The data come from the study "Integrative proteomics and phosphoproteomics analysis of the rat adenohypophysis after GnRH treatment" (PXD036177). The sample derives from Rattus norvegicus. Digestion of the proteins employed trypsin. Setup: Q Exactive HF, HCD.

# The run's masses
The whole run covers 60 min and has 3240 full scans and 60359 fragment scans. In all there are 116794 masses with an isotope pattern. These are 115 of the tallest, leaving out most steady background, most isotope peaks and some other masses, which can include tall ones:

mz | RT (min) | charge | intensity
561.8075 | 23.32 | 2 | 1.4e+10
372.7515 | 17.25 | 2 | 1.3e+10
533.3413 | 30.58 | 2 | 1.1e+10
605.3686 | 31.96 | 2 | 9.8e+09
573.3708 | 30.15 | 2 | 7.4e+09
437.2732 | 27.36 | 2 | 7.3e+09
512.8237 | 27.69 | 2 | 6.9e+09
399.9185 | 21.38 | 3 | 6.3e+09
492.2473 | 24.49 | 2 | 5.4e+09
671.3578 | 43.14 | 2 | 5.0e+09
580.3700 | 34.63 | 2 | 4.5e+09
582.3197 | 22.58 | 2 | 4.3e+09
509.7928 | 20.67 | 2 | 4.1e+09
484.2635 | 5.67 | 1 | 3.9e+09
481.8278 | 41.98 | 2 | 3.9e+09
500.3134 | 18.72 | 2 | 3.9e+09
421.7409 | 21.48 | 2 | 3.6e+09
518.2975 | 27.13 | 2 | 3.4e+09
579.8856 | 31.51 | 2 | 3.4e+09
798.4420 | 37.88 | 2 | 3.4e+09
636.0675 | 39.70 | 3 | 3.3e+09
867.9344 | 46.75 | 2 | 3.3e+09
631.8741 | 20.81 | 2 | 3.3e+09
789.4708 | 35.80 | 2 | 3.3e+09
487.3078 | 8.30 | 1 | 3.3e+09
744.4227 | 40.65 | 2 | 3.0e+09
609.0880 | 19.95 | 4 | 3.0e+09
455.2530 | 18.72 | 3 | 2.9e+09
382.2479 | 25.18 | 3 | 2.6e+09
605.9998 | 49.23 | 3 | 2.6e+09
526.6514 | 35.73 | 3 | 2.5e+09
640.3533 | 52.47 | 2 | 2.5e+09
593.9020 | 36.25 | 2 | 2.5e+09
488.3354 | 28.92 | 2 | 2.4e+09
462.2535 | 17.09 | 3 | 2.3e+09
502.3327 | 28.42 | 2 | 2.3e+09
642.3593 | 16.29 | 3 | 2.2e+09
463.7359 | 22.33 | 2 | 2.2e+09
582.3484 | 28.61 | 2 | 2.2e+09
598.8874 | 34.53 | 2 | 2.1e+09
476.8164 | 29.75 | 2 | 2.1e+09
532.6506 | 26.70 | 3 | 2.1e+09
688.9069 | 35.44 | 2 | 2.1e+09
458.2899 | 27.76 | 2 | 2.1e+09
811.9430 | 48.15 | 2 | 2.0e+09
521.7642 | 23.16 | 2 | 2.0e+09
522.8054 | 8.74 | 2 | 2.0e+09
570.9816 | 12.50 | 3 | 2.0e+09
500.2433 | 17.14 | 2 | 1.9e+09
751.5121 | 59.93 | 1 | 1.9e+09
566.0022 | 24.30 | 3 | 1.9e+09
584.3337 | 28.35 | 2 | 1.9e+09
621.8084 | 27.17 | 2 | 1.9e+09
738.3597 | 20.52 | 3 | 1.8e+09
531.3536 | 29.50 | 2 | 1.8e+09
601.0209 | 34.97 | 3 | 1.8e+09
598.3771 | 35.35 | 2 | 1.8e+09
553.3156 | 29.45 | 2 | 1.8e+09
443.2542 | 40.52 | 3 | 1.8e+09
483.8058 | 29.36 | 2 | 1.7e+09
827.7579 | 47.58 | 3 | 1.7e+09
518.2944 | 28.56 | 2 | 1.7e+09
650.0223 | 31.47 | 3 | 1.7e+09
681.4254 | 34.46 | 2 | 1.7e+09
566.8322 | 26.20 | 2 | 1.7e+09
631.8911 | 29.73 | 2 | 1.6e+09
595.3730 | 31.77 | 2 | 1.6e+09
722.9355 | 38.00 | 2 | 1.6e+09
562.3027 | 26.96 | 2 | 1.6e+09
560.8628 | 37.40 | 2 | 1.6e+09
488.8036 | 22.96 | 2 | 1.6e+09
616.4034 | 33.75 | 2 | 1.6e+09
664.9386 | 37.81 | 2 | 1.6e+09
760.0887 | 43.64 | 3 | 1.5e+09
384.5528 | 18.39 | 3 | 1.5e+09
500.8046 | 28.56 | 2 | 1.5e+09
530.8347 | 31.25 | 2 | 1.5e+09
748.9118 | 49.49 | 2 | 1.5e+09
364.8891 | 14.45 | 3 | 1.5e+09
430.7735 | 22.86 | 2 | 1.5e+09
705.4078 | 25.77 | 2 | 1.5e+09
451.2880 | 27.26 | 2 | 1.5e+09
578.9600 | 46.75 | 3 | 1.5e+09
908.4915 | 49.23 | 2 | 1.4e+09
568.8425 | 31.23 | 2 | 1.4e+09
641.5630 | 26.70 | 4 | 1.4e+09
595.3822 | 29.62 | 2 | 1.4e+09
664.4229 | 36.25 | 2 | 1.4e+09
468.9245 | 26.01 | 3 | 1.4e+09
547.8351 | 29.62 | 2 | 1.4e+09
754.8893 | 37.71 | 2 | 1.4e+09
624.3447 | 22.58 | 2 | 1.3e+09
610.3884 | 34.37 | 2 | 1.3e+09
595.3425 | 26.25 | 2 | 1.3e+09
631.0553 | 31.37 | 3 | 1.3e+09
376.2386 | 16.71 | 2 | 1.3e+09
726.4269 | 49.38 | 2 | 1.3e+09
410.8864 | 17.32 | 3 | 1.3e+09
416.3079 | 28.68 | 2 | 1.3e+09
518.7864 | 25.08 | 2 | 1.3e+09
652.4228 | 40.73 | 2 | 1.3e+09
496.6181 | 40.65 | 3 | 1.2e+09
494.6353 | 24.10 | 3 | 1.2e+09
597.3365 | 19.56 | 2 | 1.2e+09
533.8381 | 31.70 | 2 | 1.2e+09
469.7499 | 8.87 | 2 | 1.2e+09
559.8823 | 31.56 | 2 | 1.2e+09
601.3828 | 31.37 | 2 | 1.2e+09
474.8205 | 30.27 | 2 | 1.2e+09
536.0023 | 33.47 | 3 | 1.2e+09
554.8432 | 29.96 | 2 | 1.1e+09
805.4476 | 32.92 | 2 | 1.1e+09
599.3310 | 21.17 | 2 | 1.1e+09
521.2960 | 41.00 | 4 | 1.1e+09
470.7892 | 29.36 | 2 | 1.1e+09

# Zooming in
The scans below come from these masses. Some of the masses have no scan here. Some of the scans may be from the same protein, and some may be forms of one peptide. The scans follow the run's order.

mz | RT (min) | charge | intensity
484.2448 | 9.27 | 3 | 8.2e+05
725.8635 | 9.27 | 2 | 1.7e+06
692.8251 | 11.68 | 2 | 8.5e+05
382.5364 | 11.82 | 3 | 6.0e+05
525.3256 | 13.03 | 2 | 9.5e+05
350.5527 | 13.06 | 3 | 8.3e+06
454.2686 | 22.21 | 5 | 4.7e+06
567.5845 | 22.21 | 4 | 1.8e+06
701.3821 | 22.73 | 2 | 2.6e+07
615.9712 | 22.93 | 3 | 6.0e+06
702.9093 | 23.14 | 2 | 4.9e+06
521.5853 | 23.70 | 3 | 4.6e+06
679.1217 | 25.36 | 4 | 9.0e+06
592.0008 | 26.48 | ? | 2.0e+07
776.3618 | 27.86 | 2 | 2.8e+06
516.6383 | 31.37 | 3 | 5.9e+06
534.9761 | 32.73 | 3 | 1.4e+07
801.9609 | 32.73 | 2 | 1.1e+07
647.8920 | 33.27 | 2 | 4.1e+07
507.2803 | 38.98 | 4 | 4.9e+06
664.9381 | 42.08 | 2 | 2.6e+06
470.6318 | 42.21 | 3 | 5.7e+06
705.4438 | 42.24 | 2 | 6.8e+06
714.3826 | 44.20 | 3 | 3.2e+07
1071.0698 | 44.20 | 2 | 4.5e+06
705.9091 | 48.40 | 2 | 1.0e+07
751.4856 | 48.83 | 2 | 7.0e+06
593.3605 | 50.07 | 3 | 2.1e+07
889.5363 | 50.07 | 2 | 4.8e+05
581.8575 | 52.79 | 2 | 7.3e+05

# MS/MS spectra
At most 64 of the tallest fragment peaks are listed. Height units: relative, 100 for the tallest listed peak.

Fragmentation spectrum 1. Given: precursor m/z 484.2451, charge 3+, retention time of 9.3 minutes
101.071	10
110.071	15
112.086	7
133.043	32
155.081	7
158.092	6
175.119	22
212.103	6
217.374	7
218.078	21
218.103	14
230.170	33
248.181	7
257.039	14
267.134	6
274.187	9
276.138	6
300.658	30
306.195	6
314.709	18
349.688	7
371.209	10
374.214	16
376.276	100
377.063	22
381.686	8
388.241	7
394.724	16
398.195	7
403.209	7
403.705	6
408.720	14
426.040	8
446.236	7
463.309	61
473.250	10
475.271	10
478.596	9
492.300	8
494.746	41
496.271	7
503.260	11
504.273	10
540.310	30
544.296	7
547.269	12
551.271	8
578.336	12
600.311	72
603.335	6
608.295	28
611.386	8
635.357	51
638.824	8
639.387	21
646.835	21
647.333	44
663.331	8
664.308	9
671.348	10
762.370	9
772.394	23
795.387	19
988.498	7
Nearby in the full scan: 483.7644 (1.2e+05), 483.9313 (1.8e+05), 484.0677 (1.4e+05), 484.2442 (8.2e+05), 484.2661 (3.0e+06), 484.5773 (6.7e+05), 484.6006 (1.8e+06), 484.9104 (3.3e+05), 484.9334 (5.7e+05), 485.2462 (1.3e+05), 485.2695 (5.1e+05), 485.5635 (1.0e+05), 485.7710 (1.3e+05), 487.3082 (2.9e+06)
Fragment ions: Imm-Q (101.071), Imm-R-17 (112.086), y1-17 (158.092), y1 (175.119), cleaved tag (230.170), y5^2 (300.658), y3 (374.214), y4 (503.260), b4-64 (544.296), b3 (551.271), y5 (600.311), b4 (608.295), y6 (671.348), b6-18 (762.370), y7 (772.394)
Top candidate: [+229.1629]-SSM[+15.9949]GATAPEAQR
Estimated probability: 99%
Source protein: Protrudin (Zfyve27, Q6P7B7)

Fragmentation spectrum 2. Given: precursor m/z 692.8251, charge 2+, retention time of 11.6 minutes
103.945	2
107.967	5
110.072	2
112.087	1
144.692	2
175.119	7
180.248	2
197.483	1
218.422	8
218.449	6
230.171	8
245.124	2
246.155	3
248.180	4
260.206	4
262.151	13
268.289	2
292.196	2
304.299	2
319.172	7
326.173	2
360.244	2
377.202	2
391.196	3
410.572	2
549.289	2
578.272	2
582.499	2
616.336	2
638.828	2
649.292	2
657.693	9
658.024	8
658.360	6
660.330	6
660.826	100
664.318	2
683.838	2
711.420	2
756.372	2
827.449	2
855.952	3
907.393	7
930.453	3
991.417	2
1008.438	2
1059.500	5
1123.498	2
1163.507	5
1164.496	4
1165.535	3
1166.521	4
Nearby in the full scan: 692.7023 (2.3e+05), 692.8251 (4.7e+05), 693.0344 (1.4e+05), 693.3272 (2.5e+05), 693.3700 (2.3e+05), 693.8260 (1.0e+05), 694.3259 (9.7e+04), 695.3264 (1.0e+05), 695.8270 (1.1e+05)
Fragment ions: Imm-R-17 (112.087), y1 (175.119), cleaved tag (230.171), y2-17 (245.124), y2 (262.151), b1 (377.202), y3 (391.196), b3 (549.289), b4-64 (616.336), parent-64^2 (660.826), y8 (907.393), b7-64 (930.453), y9-17 (991.417), y9 (1008.438), b8-64 (1059.500), b8 (1123.498)
Top candidate: [+229.1629]-M[+15.9949]TAMANEESR
Estimated probability: 99%
Source protein: Coiled-coil domain-containing protein 93 (Ccdc93, Q5BJT7)

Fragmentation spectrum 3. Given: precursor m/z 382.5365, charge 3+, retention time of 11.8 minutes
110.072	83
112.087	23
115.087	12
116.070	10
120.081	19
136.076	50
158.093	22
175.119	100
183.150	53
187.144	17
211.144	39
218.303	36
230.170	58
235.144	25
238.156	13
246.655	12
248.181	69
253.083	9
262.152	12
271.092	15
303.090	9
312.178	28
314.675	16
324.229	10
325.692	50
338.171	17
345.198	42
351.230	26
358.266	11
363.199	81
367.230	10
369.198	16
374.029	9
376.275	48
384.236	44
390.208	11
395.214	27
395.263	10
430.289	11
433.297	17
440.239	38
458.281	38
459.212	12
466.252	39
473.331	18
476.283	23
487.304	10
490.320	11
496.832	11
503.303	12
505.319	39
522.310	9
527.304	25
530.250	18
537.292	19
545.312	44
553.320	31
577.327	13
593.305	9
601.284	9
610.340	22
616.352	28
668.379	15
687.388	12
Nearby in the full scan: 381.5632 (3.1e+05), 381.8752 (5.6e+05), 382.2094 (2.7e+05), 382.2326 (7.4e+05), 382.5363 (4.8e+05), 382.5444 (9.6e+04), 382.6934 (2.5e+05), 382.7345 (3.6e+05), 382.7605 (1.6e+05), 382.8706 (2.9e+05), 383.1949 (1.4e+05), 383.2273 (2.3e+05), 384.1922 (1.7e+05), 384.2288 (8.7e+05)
Fragment ions: Imm-H (110.072), Imm-R-17 (112.087), y1-17 (158.093), y1 (175.119), cleaved tag (230.170), y2 (312.178), b1 (345.198), y3-64 (395.214), a2 (430.289), b2 (458.281), y3 (459.212), y4-64 (466.252), b3-18 (527.304), y4 (530.250), y5-64 (537.292), b3 (545.312), y5 (601.284), b4 (616.352), b5 (687.388)
Top candidate: [+229.1629]-DLSAAM[+15.9949]HR
Estimated probability: 99%
Source protein: Rho guanine nucleotide exchange factor 17 (Arhgef17, A0A0G2JXT9)

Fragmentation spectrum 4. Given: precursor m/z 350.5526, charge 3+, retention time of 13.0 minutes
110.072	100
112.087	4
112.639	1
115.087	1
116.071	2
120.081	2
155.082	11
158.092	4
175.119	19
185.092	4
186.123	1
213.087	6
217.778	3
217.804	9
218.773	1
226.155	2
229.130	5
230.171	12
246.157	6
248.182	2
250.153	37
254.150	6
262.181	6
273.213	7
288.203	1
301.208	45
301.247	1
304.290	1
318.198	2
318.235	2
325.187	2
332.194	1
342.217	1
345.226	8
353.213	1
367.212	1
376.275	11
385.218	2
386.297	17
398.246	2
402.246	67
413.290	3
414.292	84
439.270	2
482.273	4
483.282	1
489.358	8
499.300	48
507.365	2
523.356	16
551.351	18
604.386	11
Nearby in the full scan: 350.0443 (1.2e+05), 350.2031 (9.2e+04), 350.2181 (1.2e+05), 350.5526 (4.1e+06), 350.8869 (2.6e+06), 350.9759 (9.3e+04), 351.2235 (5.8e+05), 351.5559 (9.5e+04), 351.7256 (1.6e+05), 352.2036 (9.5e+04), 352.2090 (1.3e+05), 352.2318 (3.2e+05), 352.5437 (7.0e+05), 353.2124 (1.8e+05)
Fragment ions: Imm-H (110.072), Imm-R-17 (112.087), int PG (155.082), y1-17 (158.092), y1 (175.119), y2-17 (229.130), cleaved tag (230.171), y2 (246.157), y5^2 (250.153), int PGV (254.150), a1 (273.213), b1 (301.208), int PGVA (325.187), y3 (345.226), b5^2 (353.213), y4-17 (385.218), a2 (386.297), y4 (402.246), b2 (414.292), y5-17 (482.273), y5 (499.300), a3 (523.356), b3 (551.351)
Top candidate: [+229.1629]-ALHPGVAR
Estimated probability: 99%
Source protein: Retinol dehydrogenase 13 (ENSRNOG00000062480, A0A8I6AG15)

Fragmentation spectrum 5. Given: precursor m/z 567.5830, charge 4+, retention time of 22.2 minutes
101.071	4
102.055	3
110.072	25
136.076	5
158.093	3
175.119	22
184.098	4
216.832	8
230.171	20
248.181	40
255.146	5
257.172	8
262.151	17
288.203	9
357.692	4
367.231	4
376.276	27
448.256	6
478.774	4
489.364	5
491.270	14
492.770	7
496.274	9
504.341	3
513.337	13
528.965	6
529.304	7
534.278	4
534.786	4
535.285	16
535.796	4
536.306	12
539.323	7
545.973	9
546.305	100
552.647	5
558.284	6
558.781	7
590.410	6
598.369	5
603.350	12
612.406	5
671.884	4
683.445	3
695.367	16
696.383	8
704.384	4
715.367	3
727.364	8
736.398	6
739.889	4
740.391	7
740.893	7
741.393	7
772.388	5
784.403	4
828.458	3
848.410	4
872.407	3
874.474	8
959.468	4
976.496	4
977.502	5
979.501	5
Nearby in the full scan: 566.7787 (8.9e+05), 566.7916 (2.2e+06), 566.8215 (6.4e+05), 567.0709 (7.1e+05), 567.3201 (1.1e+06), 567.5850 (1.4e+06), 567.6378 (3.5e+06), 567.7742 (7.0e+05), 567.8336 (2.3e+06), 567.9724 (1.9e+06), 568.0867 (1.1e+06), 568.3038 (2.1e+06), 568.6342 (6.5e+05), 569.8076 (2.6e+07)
Fragment ions: Imm-Q (101.071), Imm-E (102.055), Imm-H (110.072), Imm-Y (136.076), cleaved tag (230.171), y2^2 (257.172), b2-17^2 (367.231), y1 (376.276), b7^3 (448.256), b8^3 (491.270), y2 (513.337), b9^3 (528.965), b9^3 iso1 (529.304), b5^2 (539.323), b10^3 (552.647), b6^2 (603.350), y3 (612.406), b7^2 (671.884), y4 (683.445), b8^2 (736.398), b10^2 (828.458)
Top candidate: [+229.1629]-YK[+229.1629]PETQHELAVHK[+229.1629]
Estimated probability: 99%
Source protein: Cell cycle checkpoint protein RAD17 (Rad17, E9PTL1)

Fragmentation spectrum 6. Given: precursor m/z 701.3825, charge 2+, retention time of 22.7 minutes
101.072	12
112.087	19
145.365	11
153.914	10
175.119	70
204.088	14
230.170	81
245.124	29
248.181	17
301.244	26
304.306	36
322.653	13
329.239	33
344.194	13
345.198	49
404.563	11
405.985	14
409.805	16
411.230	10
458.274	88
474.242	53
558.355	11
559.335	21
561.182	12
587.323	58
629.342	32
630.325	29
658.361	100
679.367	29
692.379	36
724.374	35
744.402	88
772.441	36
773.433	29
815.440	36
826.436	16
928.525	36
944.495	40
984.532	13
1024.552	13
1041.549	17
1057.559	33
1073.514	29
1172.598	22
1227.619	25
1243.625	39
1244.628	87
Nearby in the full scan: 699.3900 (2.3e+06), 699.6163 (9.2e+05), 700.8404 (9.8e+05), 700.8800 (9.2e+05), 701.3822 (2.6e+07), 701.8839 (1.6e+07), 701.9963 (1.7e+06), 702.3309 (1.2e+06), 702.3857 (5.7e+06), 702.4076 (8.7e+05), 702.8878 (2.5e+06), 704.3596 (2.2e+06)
Fragment ions: Imm-R-17 (112.087), y1 (175.119), cleaved tag (230.170), y2-17 (245.124), y3-17 (344.194), b1 (345.198), b2 (474.242), a3 (559.335), b3 (587.323), y7-18 (629.342), y7-17 (630.325), b4 (658.361), parent-18^2 (692.379), y8 (744.402), y9 (815.440), y10 (928.525), b8 (984.532), b9 (1041.549), y11 (1057.559)
Top candidate: [+229.1629]-DELAPAGTGVSR
Estimated probability: 99%
Source protein: Amyloid beta precursor like protein 1 (Aplp1, A6J9X4)

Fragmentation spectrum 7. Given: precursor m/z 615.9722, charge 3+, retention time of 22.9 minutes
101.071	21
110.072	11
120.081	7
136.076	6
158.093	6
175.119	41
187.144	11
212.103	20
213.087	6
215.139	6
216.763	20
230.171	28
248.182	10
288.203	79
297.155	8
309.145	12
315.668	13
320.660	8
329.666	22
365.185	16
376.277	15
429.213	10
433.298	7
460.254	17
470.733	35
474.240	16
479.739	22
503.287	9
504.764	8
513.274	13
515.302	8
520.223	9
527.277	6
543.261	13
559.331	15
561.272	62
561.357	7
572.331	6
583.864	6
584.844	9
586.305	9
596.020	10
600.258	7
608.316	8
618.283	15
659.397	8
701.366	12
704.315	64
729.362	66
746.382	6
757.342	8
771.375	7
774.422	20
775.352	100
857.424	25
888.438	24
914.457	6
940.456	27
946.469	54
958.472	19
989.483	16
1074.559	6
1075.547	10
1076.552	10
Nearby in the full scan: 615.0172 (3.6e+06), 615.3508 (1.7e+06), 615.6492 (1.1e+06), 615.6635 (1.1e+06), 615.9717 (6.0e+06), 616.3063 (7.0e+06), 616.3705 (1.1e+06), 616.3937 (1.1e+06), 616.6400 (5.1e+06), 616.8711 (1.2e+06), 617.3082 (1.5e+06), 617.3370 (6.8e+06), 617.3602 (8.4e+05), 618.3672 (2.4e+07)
Fragment ions: Imm-Q (101.071), y1-17 (158.093), y1 (175.119), int TL-28 (187.144), int PN (212.103), int TL (215.139), cleaved tag (230.171), int PAQ (297.155), y5^2 (309.145), y12^3 (429.213), b2 (474.240), b3-18 (543.261), b3 (561.272), y5-17 (600.258), a5 (701.366), y6 (704.315), b5 (729.362), y7-18 (757.342), y7 (775.352), b6 (857.424), y8 (888.438), b7-18 (940.456), b7 (958.472), y9 (989.483)
Top candidate: [+229.1629]-EDSPAQTLASPNAC[+57.0215]R
Estimated probability: 99%
Source protein: TBC1 domain family member 15 (Tbc1d15, A6IGK4)

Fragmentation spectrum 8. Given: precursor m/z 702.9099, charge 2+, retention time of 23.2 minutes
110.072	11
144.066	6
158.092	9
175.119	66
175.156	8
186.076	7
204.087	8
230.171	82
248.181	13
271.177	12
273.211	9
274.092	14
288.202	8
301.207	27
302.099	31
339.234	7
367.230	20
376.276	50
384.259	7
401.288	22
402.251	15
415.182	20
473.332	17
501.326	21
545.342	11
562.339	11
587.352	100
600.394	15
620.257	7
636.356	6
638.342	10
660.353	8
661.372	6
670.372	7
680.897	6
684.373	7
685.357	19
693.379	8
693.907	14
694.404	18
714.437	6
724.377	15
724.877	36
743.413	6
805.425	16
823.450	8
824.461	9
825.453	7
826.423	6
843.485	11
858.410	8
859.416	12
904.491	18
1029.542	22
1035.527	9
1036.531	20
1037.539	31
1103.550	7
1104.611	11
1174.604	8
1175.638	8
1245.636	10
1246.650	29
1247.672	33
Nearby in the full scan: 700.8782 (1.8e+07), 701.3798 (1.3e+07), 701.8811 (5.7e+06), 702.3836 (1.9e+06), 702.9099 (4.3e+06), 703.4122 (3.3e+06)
Fragment ions: cleaved tag (230.171), a1 (273.211), b1 (301.207), y1 (376.276), b2 (402.251), a3 (473.332), b3 (501.326), y3 (562.339), b4 (600.394), parent-18^2 (693.907), parent-17^2 (694.404), b5 (714.437), y5 (805.425), b6 (843.485), y6 (904.491), b8 (1029.542), y8 (1104.611)
Top candidate: [+229.1629]-ATVVNEADK[+229.1629]
Estimated probability: 99%
Source protein: Aminopeptidase (Anpep, G3V7W7)

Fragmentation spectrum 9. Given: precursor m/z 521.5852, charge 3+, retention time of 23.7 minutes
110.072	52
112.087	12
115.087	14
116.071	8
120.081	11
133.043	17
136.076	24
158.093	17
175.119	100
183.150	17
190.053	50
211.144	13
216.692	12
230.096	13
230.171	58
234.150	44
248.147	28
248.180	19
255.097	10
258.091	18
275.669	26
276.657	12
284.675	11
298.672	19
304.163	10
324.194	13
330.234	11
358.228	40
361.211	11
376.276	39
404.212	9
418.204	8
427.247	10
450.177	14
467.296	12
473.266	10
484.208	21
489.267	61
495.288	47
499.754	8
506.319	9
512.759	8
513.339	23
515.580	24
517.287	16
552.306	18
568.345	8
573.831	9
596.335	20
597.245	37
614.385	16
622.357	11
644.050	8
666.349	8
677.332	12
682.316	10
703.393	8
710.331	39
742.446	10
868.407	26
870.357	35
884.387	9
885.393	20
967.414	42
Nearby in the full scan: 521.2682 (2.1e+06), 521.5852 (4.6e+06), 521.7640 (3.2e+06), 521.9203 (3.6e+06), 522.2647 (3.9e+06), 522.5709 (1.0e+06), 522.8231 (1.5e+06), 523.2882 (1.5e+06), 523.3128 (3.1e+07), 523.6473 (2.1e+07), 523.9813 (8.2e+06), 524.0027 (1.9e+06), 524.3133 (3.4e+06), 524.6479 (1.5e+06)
Fragment ions: Imm-H (110.072), Imm-R-17 (112.087), Imm-F (120.081), Imm-C(cam) (133.043), y1-17 (158.093), y1 (175.119), int PC[+57.0215]-28 (230.096), cleaved tag (230.171), b2^2 (248.147), int PC[+57.0215] (258.091), b3^2 (298.672), a1 (330.234), b1 (358.228), b5-18^2 (418.204), y3 (450.177), a2 (467.296), y7^2 (484.208), b2 (495.288), parent-18^3 (515.580), a3 (568.345), b3 (596.335), y4 (597.245), y5 (710.331), y6 (870.357), y7 (967.414)
Top candidate: [+229.1629]-QHTPC[+57.0215]LFC[+57.0215]DR
Estimated probability: 99%
Source protein: Protein arginine N-methyltransferase 3 (Prmt3, O70467)

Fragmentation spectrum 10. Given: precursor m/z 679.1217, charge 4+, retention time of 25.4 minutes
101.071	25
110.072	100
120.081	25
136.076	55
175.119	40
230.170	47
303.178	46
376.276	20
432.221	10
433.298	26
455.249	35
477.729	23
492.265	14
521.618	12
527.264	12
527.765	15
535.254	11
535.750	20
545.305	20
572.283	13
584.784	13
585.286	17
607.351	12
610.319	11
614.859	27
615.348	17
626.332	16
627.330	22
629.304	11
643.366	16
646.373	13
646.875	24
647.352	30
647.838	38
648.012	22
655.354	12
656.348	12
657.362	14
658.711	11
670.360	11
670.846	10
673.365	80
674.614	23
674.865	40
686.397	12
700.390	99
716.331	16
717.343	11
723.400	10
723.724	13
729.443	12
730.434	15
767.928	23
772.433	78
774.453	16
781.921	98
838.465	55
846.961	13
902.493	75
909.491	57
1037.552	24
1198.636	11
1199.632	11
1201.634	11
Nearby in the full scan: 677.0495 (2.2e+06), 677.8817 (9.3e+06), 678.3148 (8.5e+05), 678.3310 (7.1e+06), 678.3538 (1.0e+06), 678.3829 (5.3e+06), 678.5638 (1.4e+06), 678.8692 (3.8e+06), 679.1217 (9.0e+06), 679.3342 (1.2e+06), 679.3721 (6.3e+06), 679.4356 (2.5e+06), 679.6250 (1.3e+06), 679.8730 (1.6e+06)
Fragment ions: Imm-Q (101.071), Imm-H (110.072), Imm-Y (136.076), y1 (175.119), cleaved tag (230.170), y2 (303.178), y3 (432.221), y7^2 (455.249), y4 (545.305), b6^2 (614.859), b7^2 (643.366), y5-18 (655.354), y5 (673.365), parent-17^4 (674.614), parent-17^4 iso1 (674.865), b8^2 (700.390), b14^3 (723.400), y6 (772.433), b9^2 (781.921), b10^2 (838.465), b11^2 (902.493), y7 (909.491), y8 (1037.552)
Top candidate: [+229.1629]-K[+229.1629]QQQQEGNYLQHVQLEQR at M+1
Estimated probability: 99%
Source protein: RanBP-type and C3HC4-type zinc finger-containing protein 1 (Rbck1, Q62921)

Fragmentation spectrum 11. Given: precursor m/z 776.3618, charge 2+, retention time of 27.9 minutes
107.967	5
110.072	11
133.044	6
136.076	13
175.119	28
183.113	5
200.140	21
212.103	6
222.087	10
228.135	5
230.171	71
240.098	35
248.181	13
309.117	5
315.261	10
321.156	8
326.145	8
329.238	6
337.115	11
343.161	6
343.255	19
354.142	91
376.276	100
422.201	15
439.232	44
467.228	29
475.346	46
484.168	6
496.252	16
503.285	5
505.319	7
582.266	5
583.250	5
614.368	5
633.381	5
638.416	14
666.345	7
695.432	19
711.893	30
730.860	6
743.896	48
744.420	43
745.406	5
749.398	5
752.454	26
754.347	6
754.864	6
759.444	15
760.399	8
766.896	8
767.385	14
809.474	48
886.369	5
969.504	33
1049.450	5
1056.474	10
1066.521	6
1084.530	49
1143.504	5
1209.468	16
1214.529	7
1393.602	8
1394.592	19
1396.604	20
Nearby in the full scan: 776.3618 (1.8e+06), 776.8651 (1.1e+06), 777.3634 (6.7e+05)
Fragment ions: Imm-C(cam) (133.044), Imm-Y (136.076), y1 (175.119), cleaved tag (230.171), a1 (315.261), y2-17 (321.156), b1 (343.255), y4 (496.252), b2 (503.285), b3 (666.345), b4-18 (749.398), b4 (767.385), y7 (886.369), y8 (1049.450), b6 (1056.474), b7 (1143.504), y9 (1209.468), b8 (1214.529)
Top candidate: [+229.1629]-LC[+57.0215]YTC[+57.0215]ESAYR
Estimated probability: 90%
Source protein: Protrudin (Zfyve27, Q6P7B7)

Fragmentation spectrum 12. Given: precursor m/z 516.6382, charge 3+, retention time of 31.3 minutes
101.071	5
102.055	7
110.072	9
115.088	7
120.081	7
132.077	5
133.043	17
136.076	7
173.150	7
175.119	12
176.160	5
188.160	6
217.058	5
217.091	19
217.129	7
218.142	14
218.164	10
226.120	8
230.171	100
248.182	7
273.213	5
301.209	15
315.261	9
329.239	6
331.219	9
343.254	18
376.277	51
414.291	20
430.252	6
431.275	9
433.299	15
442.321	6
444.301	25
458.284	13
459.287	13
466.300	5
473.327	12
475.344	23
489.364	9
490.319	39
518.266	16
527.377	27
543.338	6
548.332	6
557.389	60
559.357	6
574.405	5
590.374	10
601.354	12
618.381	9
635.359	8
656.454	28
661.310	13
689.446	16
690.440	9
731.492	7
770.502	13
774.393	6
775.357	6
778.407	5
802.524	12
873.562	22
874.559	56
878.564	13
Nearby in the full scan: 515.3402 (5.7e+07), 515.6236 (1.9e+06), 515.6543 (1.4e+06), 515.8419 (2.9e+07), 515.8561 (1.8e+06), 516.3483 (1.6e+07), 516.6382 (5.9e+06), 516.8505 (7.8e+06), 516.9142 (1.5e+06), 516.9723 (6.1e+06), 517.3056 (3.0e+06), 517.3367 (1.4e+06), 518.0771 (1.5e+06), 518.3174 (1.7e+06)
Fragment ions: Imm-Q (101.071), Imm-C(cam) (133.043), cleaved tag (230.171), b1 (331.219), y1 (376.277), b2 (444.301), y2 (490.319), b3 (557.389), y3-17 (601.354), y3 (618.381), b4 (656.454), b5 (770.502), y4 (778.407)
Top candidate: [+229.1629]-TLLVNC[+57.0215]QNK[+229.1629]
Estimated probability: 99%
Source protein: TBC1 domain family member 15 (Tbc1d15, A6IGK4)

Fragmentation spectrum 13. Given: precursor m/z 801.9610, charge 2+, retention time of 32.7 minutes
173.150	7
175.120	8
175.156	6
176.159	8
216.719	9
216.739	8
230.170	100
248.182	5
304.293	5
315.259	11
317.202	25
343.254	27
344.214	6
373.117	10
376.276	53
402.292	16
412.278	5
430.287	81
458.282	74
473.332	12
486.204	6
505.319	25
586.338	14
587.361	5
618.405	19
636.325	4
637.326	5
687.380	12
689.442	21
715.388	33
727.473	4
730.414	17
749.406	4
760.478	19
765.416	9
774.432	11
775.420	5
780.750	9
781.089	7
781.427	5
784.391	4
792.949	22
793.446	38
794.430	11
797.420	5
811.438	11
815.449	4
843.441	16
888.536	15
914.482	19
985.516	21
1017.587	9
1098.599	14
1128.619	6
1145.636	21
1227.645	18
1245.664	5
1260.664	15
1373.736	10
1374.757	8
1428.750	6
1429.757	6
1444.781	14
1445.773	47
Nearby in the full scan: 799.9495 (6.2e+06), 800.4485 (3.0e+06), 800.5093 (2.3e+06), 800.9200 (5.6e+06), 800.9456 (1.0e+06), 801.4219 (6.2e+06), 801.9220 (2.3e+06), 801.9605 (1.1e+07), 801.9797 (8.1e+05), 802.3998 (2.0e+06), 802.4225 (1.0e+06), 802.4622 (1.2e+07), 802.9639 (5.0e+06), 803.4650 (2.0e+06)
Fragment ions: cleaved tag (230.170), a1 (315.259), b1 (343.254), y1 (376.276), a2 (430.287), b2 (458.282), y2 (505.319), b3 (586.338), y3 (618.405), y4 (689.442), b4 (715.388), y5 (760.478), parent-18^2 (792.949), parent-17^2 (793.446), a5 (815.449), b5 (843.441), y6 (888.536), b6 (914.482), b7 (985.516), y7 (1017.587), b8 (1098.599), y8-17 (1128.619), y8 (1145.636), b9 (1227.645), y9 (1260.664)
Top candidate: [+229.1629]-LDQEQAALEK[+229.1629]
Estimated probability: 99%
Source protein: Coiled-coil domain-containing protein 93 (Ccdc93, Q5BJT7)

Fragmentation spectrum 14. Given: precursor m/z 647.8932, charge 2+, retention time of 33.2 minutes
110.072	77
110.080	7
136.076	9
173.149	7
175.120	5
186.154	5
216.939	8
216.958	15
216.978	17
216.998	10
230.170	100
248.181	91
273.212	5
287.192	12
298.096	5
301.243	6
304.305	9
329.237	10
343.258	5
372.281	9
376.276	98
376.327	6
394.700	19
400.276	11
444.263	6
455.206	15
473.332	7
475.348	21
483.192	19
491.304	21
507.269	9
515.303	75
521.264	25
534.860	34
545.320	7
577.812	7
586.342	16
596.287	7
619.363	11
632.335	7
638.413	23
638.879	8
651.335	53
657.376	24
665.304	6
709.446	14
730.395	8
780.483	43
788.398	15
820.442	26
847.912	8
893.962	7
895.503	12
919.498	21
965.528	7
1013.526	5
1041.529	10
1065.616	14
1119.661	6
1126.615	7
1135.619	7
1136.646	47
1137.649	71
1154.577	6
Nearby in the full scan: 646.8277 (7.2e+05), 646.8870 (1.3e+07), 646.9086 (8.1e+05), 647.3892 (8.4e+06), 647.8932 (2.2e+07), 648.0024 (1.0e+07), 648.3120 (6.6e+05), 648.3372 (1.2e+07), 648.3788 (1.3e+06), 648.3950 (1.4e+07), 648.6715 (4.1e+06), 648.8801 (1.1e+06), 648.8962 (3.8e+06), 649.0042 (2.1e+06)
Fragment ions: Imm-Y (136.076), cleaved tag (230.170), b1 (287.192), a2 (372.281), y1 (376.276), b2 (400.276), y2 (475.348), b3 (515.303), b4 (586.342), y3 (638.413), b5 (657.376), y4 (709.446), y5 (780.483), b6 (820.442), y6 (895.503)
Top candidate: [+229.1629]-GLDAAYVK[+229.1629]
Estimated probability: 99%
Source protein: CD99 antigen-like protein 2 (Cd99l2, Q8R1R5)

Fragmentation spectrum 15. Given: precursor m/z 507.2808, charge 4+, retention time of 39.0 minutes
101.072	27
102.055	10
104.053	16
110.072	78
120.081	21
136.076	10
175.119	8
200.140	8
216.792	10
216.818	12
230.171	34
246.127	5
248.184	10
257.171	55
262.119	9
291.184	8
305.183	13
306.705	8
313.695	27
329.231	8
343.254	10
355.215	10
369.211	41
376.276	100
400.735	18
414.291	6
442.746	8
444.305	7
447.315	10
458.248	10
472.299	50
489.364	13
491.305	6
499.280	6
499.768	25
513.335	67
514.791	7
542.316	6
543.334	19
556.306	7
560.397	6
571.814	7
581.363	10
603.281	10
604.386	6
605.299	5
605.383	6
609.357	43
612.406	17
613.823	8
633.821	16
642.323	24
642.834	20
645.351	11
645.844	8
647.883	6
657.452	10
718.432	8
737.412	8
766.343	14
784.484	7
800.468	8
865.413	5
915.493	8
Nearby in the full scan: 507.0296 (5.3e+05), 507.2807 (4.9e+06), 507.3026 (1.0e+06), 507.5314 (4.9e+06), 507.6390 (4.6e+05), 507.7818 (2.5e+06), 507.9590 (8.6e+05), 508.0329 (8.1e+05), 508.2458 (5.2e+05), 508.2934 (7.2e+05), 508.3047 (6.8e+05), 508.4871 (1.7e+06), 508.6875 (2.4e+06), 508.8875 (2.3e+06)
Fragment ions: Imm-Q (101.072), Imm-E (102.055), Imm-M (104.053), Imm-H (110.072), Imm-F (120.081), cleaved tag (230.171), y2^2 (257.171), int FN (262.119), b3^2 (305.183), y3^2 (306.705), b1 (343.254), b4^2 (369.211), y1 (376.276), y5^2 (400.735), b5^2 (442.746), a2 (444.305), y6^2 (458.248), b2 (472.299), b6^2 (499.768), y2 (513.335), y7^2 (514.791), b7^2 (556.306), y8^2 (571.814), a3 (581.363), b3 (609.357), y3 (612.406), b8^2 (613.823), b9-17^2 (633.821), y9^2 (645.351), b4 (737.412), y5 (800.468), y6 (915.493)
Top candidate: [+229.1629]-LEHQFNIDGMVHK[+229.1629]
Estimated probability: 99%
Source protein: Protein arginine N-methyltransferase 3 (Prmt3, O70467)

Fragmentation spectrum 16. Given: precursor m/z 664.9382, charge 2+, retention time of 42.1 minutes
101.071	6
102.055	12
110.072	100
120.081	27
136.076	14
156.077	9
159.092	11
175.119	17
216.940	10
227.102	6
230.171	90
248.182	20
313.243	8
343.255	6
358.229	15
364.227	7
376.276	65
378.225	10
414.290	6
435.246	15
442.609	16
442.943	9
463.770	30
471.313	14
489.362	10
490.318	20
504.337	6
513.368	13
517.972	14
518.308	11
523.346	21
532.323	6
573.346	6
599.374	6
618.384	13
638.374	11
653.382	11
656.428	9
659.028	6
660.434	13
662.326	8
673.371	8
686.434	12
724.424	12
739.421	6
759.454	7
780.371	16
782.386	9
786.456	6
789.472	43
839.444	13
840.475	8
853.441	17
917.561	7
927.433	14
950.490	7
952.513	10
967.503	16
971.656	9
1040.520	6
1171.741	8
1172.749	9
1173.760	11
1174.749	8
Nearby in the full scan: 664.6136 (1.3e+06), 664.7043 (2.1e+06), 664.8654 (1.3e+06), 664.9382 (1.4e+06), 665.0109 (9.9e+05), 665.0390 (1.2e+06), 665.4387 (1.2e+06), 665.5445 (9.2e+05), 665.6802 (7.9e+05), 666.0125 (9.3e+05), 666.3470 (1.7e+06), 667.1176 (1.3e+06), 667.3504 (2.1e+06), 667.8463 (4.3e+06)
Fragment ions: Imm-Q (101.071), cleaved tag (230.171), b1 (358.229), y1 (376.276), b2 (471.313), y2 (489.362), b3 (599.374), parent-17^2 (656.428), y6 (971.656)
Top candidate: [+229.1629]-QLQQLLK[+229.1629]
Estimated probability: 80%
Alternatives: [+229.1629]-QQLQLLK[+229.1629] (5%)
Source protein: Fibulin 7 (Fbln7, A0ABK0L7X5), if the peptide is right

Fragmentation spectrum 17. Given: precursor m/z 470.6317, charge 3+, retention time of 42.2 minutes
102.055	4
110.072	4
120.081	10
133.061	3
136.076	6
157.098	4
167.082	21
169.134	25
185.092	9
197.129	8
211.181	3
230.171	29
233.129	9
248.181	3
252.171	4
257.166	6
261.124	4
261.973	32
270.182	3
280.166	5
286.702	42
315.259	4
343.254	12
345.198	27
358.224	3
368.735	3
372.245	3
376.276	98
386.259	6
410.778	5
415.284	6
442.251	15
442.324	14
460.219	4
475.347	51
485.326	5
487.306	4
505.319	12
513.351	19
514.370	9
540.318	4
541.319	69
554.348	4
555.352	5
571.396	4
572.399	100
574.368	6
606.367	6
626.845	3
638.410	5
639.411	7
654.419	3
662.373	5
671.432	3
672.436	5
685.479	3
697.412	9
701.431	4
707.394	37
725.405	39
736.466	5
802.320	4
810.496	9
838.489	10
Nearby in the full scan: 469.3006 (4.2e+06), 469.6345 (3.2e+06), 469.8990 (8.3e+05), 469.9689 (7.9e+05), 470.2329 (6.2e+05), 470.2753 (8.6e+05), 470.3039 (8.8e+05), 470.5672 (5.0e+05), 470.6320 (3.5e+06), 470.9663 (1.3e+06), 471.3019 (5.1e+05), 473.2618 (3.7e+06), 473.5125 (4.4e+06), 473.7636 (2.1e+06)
Fragment ions: int PS-28 (157.098), int PS-18 (167.082), int PV-28 (169.134), int PS (185.092), int PV (197.129), cleaved tag (230.171), y3^2 (286.702), b1 (345.198), y1 (376.276), b2 (442.251), y2 (475.347), b3 (541.319), y3 (572.399), y4 (685.479), a5 (697.412), b5-18 (707.394), b5 (725.405), a6 (810.496), b6 (838.489)
Top candidate: [+229.1629]-DPVPSLPVK[+229.1629]
Estimated probability: 99%
Source protein: NADH dehydrogenase [ubiquinone] 1 alpha subcomplex assembly factor 4 (Ndufaf4, Q9NQR8)

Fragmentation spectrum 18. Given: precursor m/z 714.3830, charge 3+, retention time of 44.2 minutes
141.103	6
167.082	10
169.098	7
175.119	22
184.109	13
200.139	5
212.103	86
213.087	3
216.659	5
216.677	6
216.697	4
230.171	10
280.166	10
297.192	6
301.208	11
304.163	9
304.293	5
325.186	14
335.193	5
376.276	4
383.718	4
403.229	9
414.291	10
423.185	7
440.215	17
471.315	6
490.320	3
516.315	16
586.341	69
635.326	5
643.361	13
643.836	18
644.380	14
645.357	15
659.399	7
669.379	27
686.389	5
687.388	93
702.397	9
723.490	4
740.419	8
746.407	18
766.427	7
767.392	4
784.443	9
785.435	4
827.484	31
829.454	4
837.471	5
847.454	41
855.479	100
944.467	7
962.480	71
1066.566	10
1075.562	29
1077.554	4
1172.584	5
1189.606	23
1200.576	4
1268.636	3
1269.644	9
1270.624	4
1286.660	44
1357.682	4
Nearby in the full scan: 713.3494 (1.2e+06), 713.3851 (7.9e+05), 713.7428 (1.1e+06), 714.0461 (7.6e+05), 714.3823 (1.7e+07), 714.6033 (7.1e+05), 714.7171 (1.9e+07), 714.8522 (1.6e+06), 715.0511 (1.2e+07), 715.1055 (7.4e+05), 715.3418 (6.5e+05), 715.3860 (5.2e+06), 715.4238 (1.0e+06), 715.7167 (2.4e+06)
Fragment ions: int PA-28 (141.103), int PA (169.098), y1 (175.119), int PN-28 (184.109), int PN (212.103), cleaved tag (230.171), b1 (301.208), y2 (304.163), int PNI (325.186), y3 (403.229), b2 (414.291), int PNID (440.215), b3 (471.315), y4 (516.315), b4 (586.341), y11-17^2 (635.326), y11^2 (643.836), y5 (645.357), b5-18 (669.379), b5 (687.388), y6 (746.407), b6-18 (766.427), b6 (784.443), a7 (827.484), b7-18 (837.471), y7 (847.454), b7 (855.479), y8-18 (944.467), y8 (962.480), b9 (1066.566), y9 (1075.562), y10-17 (1172.584), y10 (1189.606), y11-17 (1269.644), y11 (1286.660)
Top candidate: [+229.1629]-ALGDTPAPNIDTTELVER
Estimated probability: 99%
Source protein: Aminopeptidase (Anpep, G3V7W7)

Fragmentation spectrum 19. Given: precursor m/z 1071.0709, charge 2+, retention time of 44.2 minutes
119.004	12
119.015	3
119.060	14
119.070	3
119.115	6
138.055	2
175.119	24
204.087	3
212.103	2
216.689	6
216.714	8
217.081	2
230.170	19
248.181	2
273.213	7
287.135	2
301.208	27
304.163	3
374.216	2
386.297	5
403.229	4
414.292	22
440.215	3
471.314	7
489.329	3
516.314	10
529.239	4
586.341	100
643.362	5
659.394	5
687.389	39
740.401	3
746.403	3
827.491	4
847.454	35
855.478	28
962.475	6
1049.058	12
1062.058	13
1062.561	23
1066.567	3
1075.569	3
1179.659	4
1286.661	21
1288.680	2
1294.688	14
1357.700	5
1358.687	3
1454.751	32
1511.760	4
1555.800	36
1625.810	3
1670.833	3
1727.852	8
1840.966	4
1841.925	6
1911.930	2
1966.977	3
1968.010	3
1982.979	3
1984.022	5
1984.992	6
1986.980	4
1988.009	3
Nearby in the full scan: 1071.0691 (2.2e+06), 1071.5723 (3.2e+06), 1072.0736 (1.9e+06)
The same neutral mass as scan 18, at another charge and at about the same time. Recurring here: scan 18's y2, y3, y4, y6, y7, y8, y9 and y11.
Fragment ions: y1 (175.119), int PN (212.103), int DT (217.081), cleaved tag (230.170), a1 (273.213), y2-17 (287.135), b1 (301.208), y2 (304.163), a2 (386.297), y3 (403.229), b2 (414.292), int PNID (440.215), b3 (471.314), y4 (516.314), b4 (586.341), a5 (659.394), b5 (687.389), y6 (746.403), y7 (847.454), b7 (855.478), y8 (962.475), parent-18^2 (1062.058), parent-17^2 (1062.561), b9 (1066.567), y9 (1075.569), b10 (1179.659), y11 (1286.661), b11 (1294.688), y12 (1357.700), y13 (1454.751), y14 (1555.800), y15 (1670.833), y16 (1727.852)
Top candidate: [+229.1629]-ALGDTPAPNIDTTELVER
Estimated probability: 99%
Source protein: Aminopeptidase (Anpep, G3V7W7)

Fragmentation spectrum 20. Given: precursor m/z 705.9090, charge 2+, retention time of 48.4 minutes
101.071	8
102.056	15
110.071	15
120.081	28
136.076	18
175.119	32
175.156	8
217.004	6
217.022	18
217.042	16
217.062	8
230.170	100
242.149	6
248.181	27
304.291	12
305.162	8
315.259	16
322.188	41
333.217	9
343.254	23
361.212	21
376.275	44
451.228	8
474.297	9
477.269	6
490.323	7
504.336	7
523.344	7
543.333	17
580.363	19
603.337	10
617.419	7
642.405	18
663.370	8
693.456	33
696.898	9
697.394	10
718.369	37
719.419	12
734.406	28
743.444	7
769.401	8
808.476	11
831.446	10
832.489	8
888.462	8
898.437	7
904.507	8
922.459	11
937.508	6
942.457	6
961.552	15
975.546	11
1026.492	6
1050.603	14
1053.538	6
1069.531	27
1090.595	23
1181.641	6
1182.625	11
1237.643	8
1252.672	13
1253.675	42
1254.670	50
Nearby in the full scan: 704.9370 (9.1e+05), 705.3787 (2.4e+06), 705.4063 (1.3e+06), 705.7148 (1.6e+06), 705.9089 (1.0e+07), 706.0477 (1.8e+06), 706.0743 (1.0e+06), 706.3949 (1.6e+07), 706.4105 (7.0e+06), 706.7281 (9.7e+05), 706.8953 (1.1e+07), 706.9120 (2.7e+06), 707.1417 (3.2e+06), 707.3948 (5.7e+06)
Fragment ions: Imm-E (102.056), Imm-F (120.081), cleaved tag (230.170), a1 (333.217), b1 (361.212), y1 (376.275), b2 (474.297), y2 (523.344), y3 (580.363), b3 (603.337), y4 (693.456), parent-18^2 (696.898), parent-17^2 (697.394), b4 (718.369), y5 (808.476), b5 (831.446), b6 (888.462), y6 (937.508), y7 (1050.603)
Top candidate: [+229.1629]-MLEDLGFK[+229.1629]
Estimated probability: 99%
Source protein: RanBP-type and C3HC4-type zinc finger-containing protein 1 (Rbck1, Q62921)
Probably mixed in: [+229.1629]-EAIVTSEELGQDLEHVEVLQK[+229.1629], charge 4, m/z 706.89; its peaks: y2 (504.336), b3 (543.333), y3 (617.419), b4 (642.405), b5 (743.444)

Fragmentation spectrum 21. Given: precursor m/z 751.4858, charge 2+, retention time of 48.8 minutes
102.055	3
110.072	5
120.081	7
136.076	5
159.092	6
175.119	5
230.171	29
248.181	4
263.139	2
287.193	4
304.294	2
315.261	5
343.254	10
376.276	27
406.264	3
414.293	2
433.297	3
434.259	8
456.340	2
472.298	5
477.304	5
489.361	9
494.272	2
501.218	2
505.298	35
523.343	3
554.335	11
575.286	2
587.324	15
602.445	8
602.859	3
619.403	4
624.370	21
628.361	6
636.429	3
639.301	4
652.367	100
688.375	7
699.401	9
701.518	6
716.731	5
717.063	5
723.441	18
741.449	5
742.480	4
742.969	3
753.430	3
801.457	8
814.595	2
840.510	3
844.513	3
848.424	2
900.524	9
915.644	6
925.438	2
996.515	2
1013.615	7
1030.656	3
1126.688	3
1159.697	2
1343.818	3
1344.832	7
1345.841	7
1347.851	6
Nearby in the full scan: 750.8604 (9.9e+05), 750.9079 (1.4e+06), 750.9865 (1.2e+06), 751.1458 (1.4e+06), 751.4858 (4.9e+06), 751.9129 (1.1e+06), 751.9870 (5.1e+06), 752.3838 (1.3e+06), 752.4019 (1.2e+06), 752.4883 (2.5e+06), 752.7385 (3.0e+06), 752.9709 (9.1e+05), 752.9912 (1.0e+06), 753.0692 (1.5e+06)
Fragment ions: Imm-E (102.055), cleaved tag (230.171), a1 (315.261), b1 (343.254), y1 (376.276), b2 (472.298), y2 (489.361), b3 (587.324), y3 (602.445), b4 (688.375), y4 (701.518), parent-18^2 (742.480), parent-17^2 (742.969), b5 (801.457), y5 (814.595), b6 (900.524), y6 (915.644), b7 (1013.615), b8 (1126.688)
Top candidate: [+229.1629]-LEDTIVLIK[+229.1629]
Estimated probability: 99%
Source protein: Protein arginine N-methyltransferase 3 (Prmt3, O70467)

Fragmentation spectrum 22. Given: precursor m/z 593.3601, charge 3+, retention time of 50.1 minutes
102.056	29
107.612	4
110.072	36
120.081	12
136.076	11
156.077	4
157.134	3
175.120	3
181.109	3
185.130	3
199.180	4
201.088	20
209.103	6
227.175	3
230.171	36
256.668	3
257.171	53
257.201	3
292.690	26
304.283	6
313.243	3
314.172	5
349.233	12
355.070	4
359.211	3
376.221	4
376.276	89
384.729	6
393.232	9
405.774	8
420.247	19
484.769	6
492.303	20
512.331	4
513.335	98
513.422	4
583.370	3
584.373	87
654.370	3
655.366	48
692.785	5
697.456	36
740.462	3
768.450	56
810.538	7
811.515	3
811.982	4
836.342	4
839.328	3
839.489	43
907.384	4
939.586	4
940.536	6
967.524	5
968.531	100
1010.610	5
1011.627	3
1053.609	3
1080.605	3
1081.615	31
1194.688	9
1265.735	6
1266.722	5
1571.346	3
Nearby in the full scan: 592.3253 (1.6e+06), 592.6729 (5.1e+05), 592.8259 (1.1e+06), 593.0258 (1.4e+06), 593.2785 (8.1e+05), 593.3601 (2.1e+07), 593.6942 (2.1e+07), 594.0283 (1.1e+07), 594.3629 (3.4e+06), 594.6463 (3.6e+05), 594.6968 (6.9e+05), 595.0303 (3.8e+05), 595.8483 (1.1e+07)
Fragment ions: Imm-E (102.056), Imm-H (110.072), Imm-Y (136.076), int IA-28 (157.134), int AH-28 (181.109), int IA (185.130), int LL-28 (199.180), int AE (201.088), int AH (209.103), int LL (227.175), cleaved tag (230.171), y2^2 (257.171), y3^2 (292.690), int IAE (314.172), y4^2 (349.233), int VYI (376.221), y1 (376.276), b1 (393.232), y5^2 (405.774), b2 (492.303), y2 (513.335), y3 (584.373), b3 (655.366), y4 (697.456), b4 (768.450), y5 (810.538), b5 (839.489), y6 (939.586), a6 (940.536), b6 (968.531), b7 (1081.615), b8 (1194.688), b9 (1265.735)
Top candidate: [+229.1629]-YVYIAELLAHK[+229.1629]
Estimated probability: 99%
Source protein: Serum paraoxonase/arylesterase 1 (Pon1, P55159)

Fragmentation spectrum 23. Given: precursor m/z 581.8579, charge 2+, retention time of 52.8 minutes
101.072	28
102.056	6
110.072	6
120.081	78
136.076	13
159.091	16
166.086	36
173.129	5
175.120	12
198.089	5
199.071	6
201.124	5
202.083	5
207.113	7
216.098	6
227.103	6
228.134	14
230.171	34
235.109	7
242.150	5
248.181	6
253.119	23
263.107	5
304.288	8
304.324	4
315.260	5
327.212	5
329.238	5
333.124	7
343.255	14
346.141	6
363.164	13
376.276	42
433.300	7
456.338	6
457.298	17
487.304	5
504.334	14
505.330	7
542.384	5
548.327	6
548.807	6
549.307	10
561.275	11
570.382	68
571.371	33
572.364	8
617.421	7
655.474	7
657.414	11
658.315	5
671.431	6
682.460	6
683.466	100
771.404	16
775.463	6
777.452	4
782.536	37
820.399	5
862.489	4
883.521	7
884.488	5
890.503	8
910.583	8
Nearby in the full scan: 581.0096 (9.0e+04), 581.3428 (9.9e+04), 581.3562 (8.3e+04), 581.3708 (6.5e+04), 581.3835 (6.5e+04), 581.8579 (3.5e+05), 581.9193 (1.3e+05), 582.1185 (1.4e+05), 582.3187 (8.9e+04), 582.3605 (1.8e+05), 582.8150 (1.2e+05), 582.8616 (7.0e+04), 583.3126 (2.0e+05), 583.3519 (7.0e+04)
Fragment ions: Imm-Q (101.072), Imm-F (120.081), y1 (166.086), int QS-18 (198.089), int QS (216.098), int VQ (228.134), cleaved tag (230.171), y2-18 (235.109), int GAL (242.150), y2 (253.119), b1 (329.238), y3-18 (363.164), b3 (457.298), a4 (542.384), b4 (570.382), a5 (655.474), b5 (683.466), y7 (777.452), b6 (782.536)
Top candidate: [+229.1629]-VGALLVQSF
Estimated probability: 99%
Source protein: Rho guanine nucleotide exchange factor 17 (Arhgef17, A0A0G2JXT9)

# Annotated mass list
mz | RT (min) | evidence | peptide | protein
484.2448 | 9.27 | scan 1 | [+229.1629]-SSM[+15.9949]GATAPEAQR | Zfyve27
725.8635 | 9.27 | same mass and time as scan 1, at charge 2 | [+229.1629]-SSM[+15.9949]GATAPEAQR | Zfyve27
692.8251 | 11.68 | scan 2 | [+229.1629]-M[+15.9949]TAMANEESR | Ccdc93
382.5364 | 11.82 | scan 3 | [+229.1629]-DLSAAM[+15.9949]HR | Arhgef17
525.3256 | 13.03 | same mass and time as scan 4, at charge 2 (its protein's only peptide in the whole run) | [+229.1629]-ALHPGVAR | Retinol dehydrogenase 13 (A0A8I6AG15) (rests on one peptide)
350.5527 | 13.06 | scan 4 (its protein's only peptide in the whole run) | [+229.1629]-ALHPGVAR | Retinol dehydrogenase 13 (A0A8I6AG15) (rests on one peptide)
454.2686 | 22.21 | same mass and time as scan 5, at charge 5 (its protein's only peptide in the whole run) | [+229.1629]-YK[+229.1629]PETQHELAVHK[+229.1629] | Rad17 (rests on one peptide)
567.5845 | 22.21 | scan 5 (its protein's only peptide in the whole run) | [+229.1629]-YK[+229.1629]PETQHELAVHK[+229.1629] | Rad17 (rests on one peptide)
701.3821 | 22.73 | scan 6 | [+229.1629]-DELAPAGTGVSR | Aplp1
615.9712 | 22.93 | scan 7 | [+229.1629]-EDSPAQTLASPNAC[+57.0215]R | Tbc1d15
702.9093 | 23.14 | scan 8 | [+229.1629]-ATVVNEADK[+229.1629] | Anpep
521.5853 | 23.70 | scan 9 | [+229.1629]-QHTPC[+57.0215]LFC[+57.0215]DR | Prmt3
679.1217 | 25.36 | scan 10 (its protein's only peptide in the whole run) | [+229.1629]-K[+229.1629]QQQQEGNYLQHVQLEQR at M+1 | Rbck1 (rests on one peptide)
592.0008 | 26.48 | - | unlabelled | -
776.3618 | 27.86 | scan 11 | [+229.1629]-LC[+57.0215]YTC[+57.0215]ESAYR | Zfyve27
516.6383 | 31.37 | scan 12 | [+229.1629]-TLLVNC[+57.0215]QNK[+229.1629] | Tbc1d15
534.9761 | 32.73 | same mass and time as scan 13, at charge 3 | [+229.1629]-LDQEQAALEK[+229.1629] | Ccdc93
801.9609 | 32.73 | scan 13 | [+229.1629]-LDQEQAALEK[+229.1629] | Ccdc93
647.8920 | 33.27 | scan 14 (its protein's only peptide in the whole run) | [+229.1629]-GLDAAYVK[+229.1629] | Cd99l2 (rests on one peptide)
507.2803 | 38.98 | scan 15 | [+229.1629]-LEHQFNIDGMVHK[+229.1629] | Prmt3
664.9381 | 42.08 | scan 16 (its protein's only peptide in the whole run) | [+229.1629]-QLQQLLK[+229.1629] (uncertain) | Fbln7, if the peptide is right (rests on one peptide)
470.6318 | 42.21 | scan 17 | [+229.1629]-DPVPSLPVK[+229.1629] | Ndufaf4
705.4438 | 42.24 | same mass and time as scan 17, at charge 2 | [+229.1629]-DPVPSLPVK[+229.1629] | Ndufaf4
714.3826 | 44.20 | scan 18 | [+229.1629]-ALGDTPAPNIDTTELVER | Anpep
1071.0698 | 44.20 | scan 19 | [+229.1629]-ALGDTPAPNIDTTELVER | Anpep
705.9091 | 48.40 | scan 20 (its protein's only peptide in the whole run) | [+229.1629]-MLEDLGFK[+229.1629] | Rbck1 (rests on one peptide)
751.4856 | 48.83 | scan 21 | [+229.1629]-LEDTIVLIK[+229.1629] | Prmt3
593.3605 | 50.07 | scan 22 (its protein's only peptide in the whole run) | [+229.1629]-YVYIAELLAHK[+229.1629] | Pon1 (rests on one peptide)
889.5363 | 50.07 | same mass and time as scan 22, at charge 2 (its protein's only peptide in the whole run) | [+229.1629]-YVYIAELLAHK[+229.1629] | Pon1 (rests on one peptide)
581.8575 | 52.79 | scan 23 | [+229.1629]-VGALLVQSF | Arhgef17

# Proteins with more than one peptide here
- Scans 1 and 11: 2 peptides of Protrudin (Zfyve27, Q6P7B7). These scans cover residues 163-172 and 378-389 of its 404 residues.
- Scans 2 and 13: 2 peptides of Coiled-coil domain-containing protein 93 (Ccdc93, Q5BJT7). These scans cover residues 260-269 and 364-373 of its 629 residues.
- Scans 3 and 23: 2 peptides of Rho guanine nucleotide exchange factor 17 (Arhgef17, A0A0G2JXT9). These scans cover residues 1138-1146 and 1404-1411 of its 2057 residues.
- Scans 7 and 12: 2 peptides of TBC1 domain family member 15 (Tbc1d15, A6IGK4). These scans cover residues 192-200 and 653-667 of its 671 residues.
- Scans 8, 18 and 19: 2 peptides of Aminopeptidase (Anpep, G3V7W7). These scans cover residues 141-158 and 818-826 of its 965 residues.
- Scans 9, 15 and 21: 3 peptides of Protein arginine N-methyltransferase 3 (Prmt3, O70467). These scans cover residues 44-53, 67-79 and 299-307 of its 528 residues.
- Scans 10 and 20: 2 peptides of RanBP-type and C3HC4-type zinc finger-containing protein 1 (Rbck1, Q62921). These scans cover residues 151-158 and 252-269 of its 508 residues.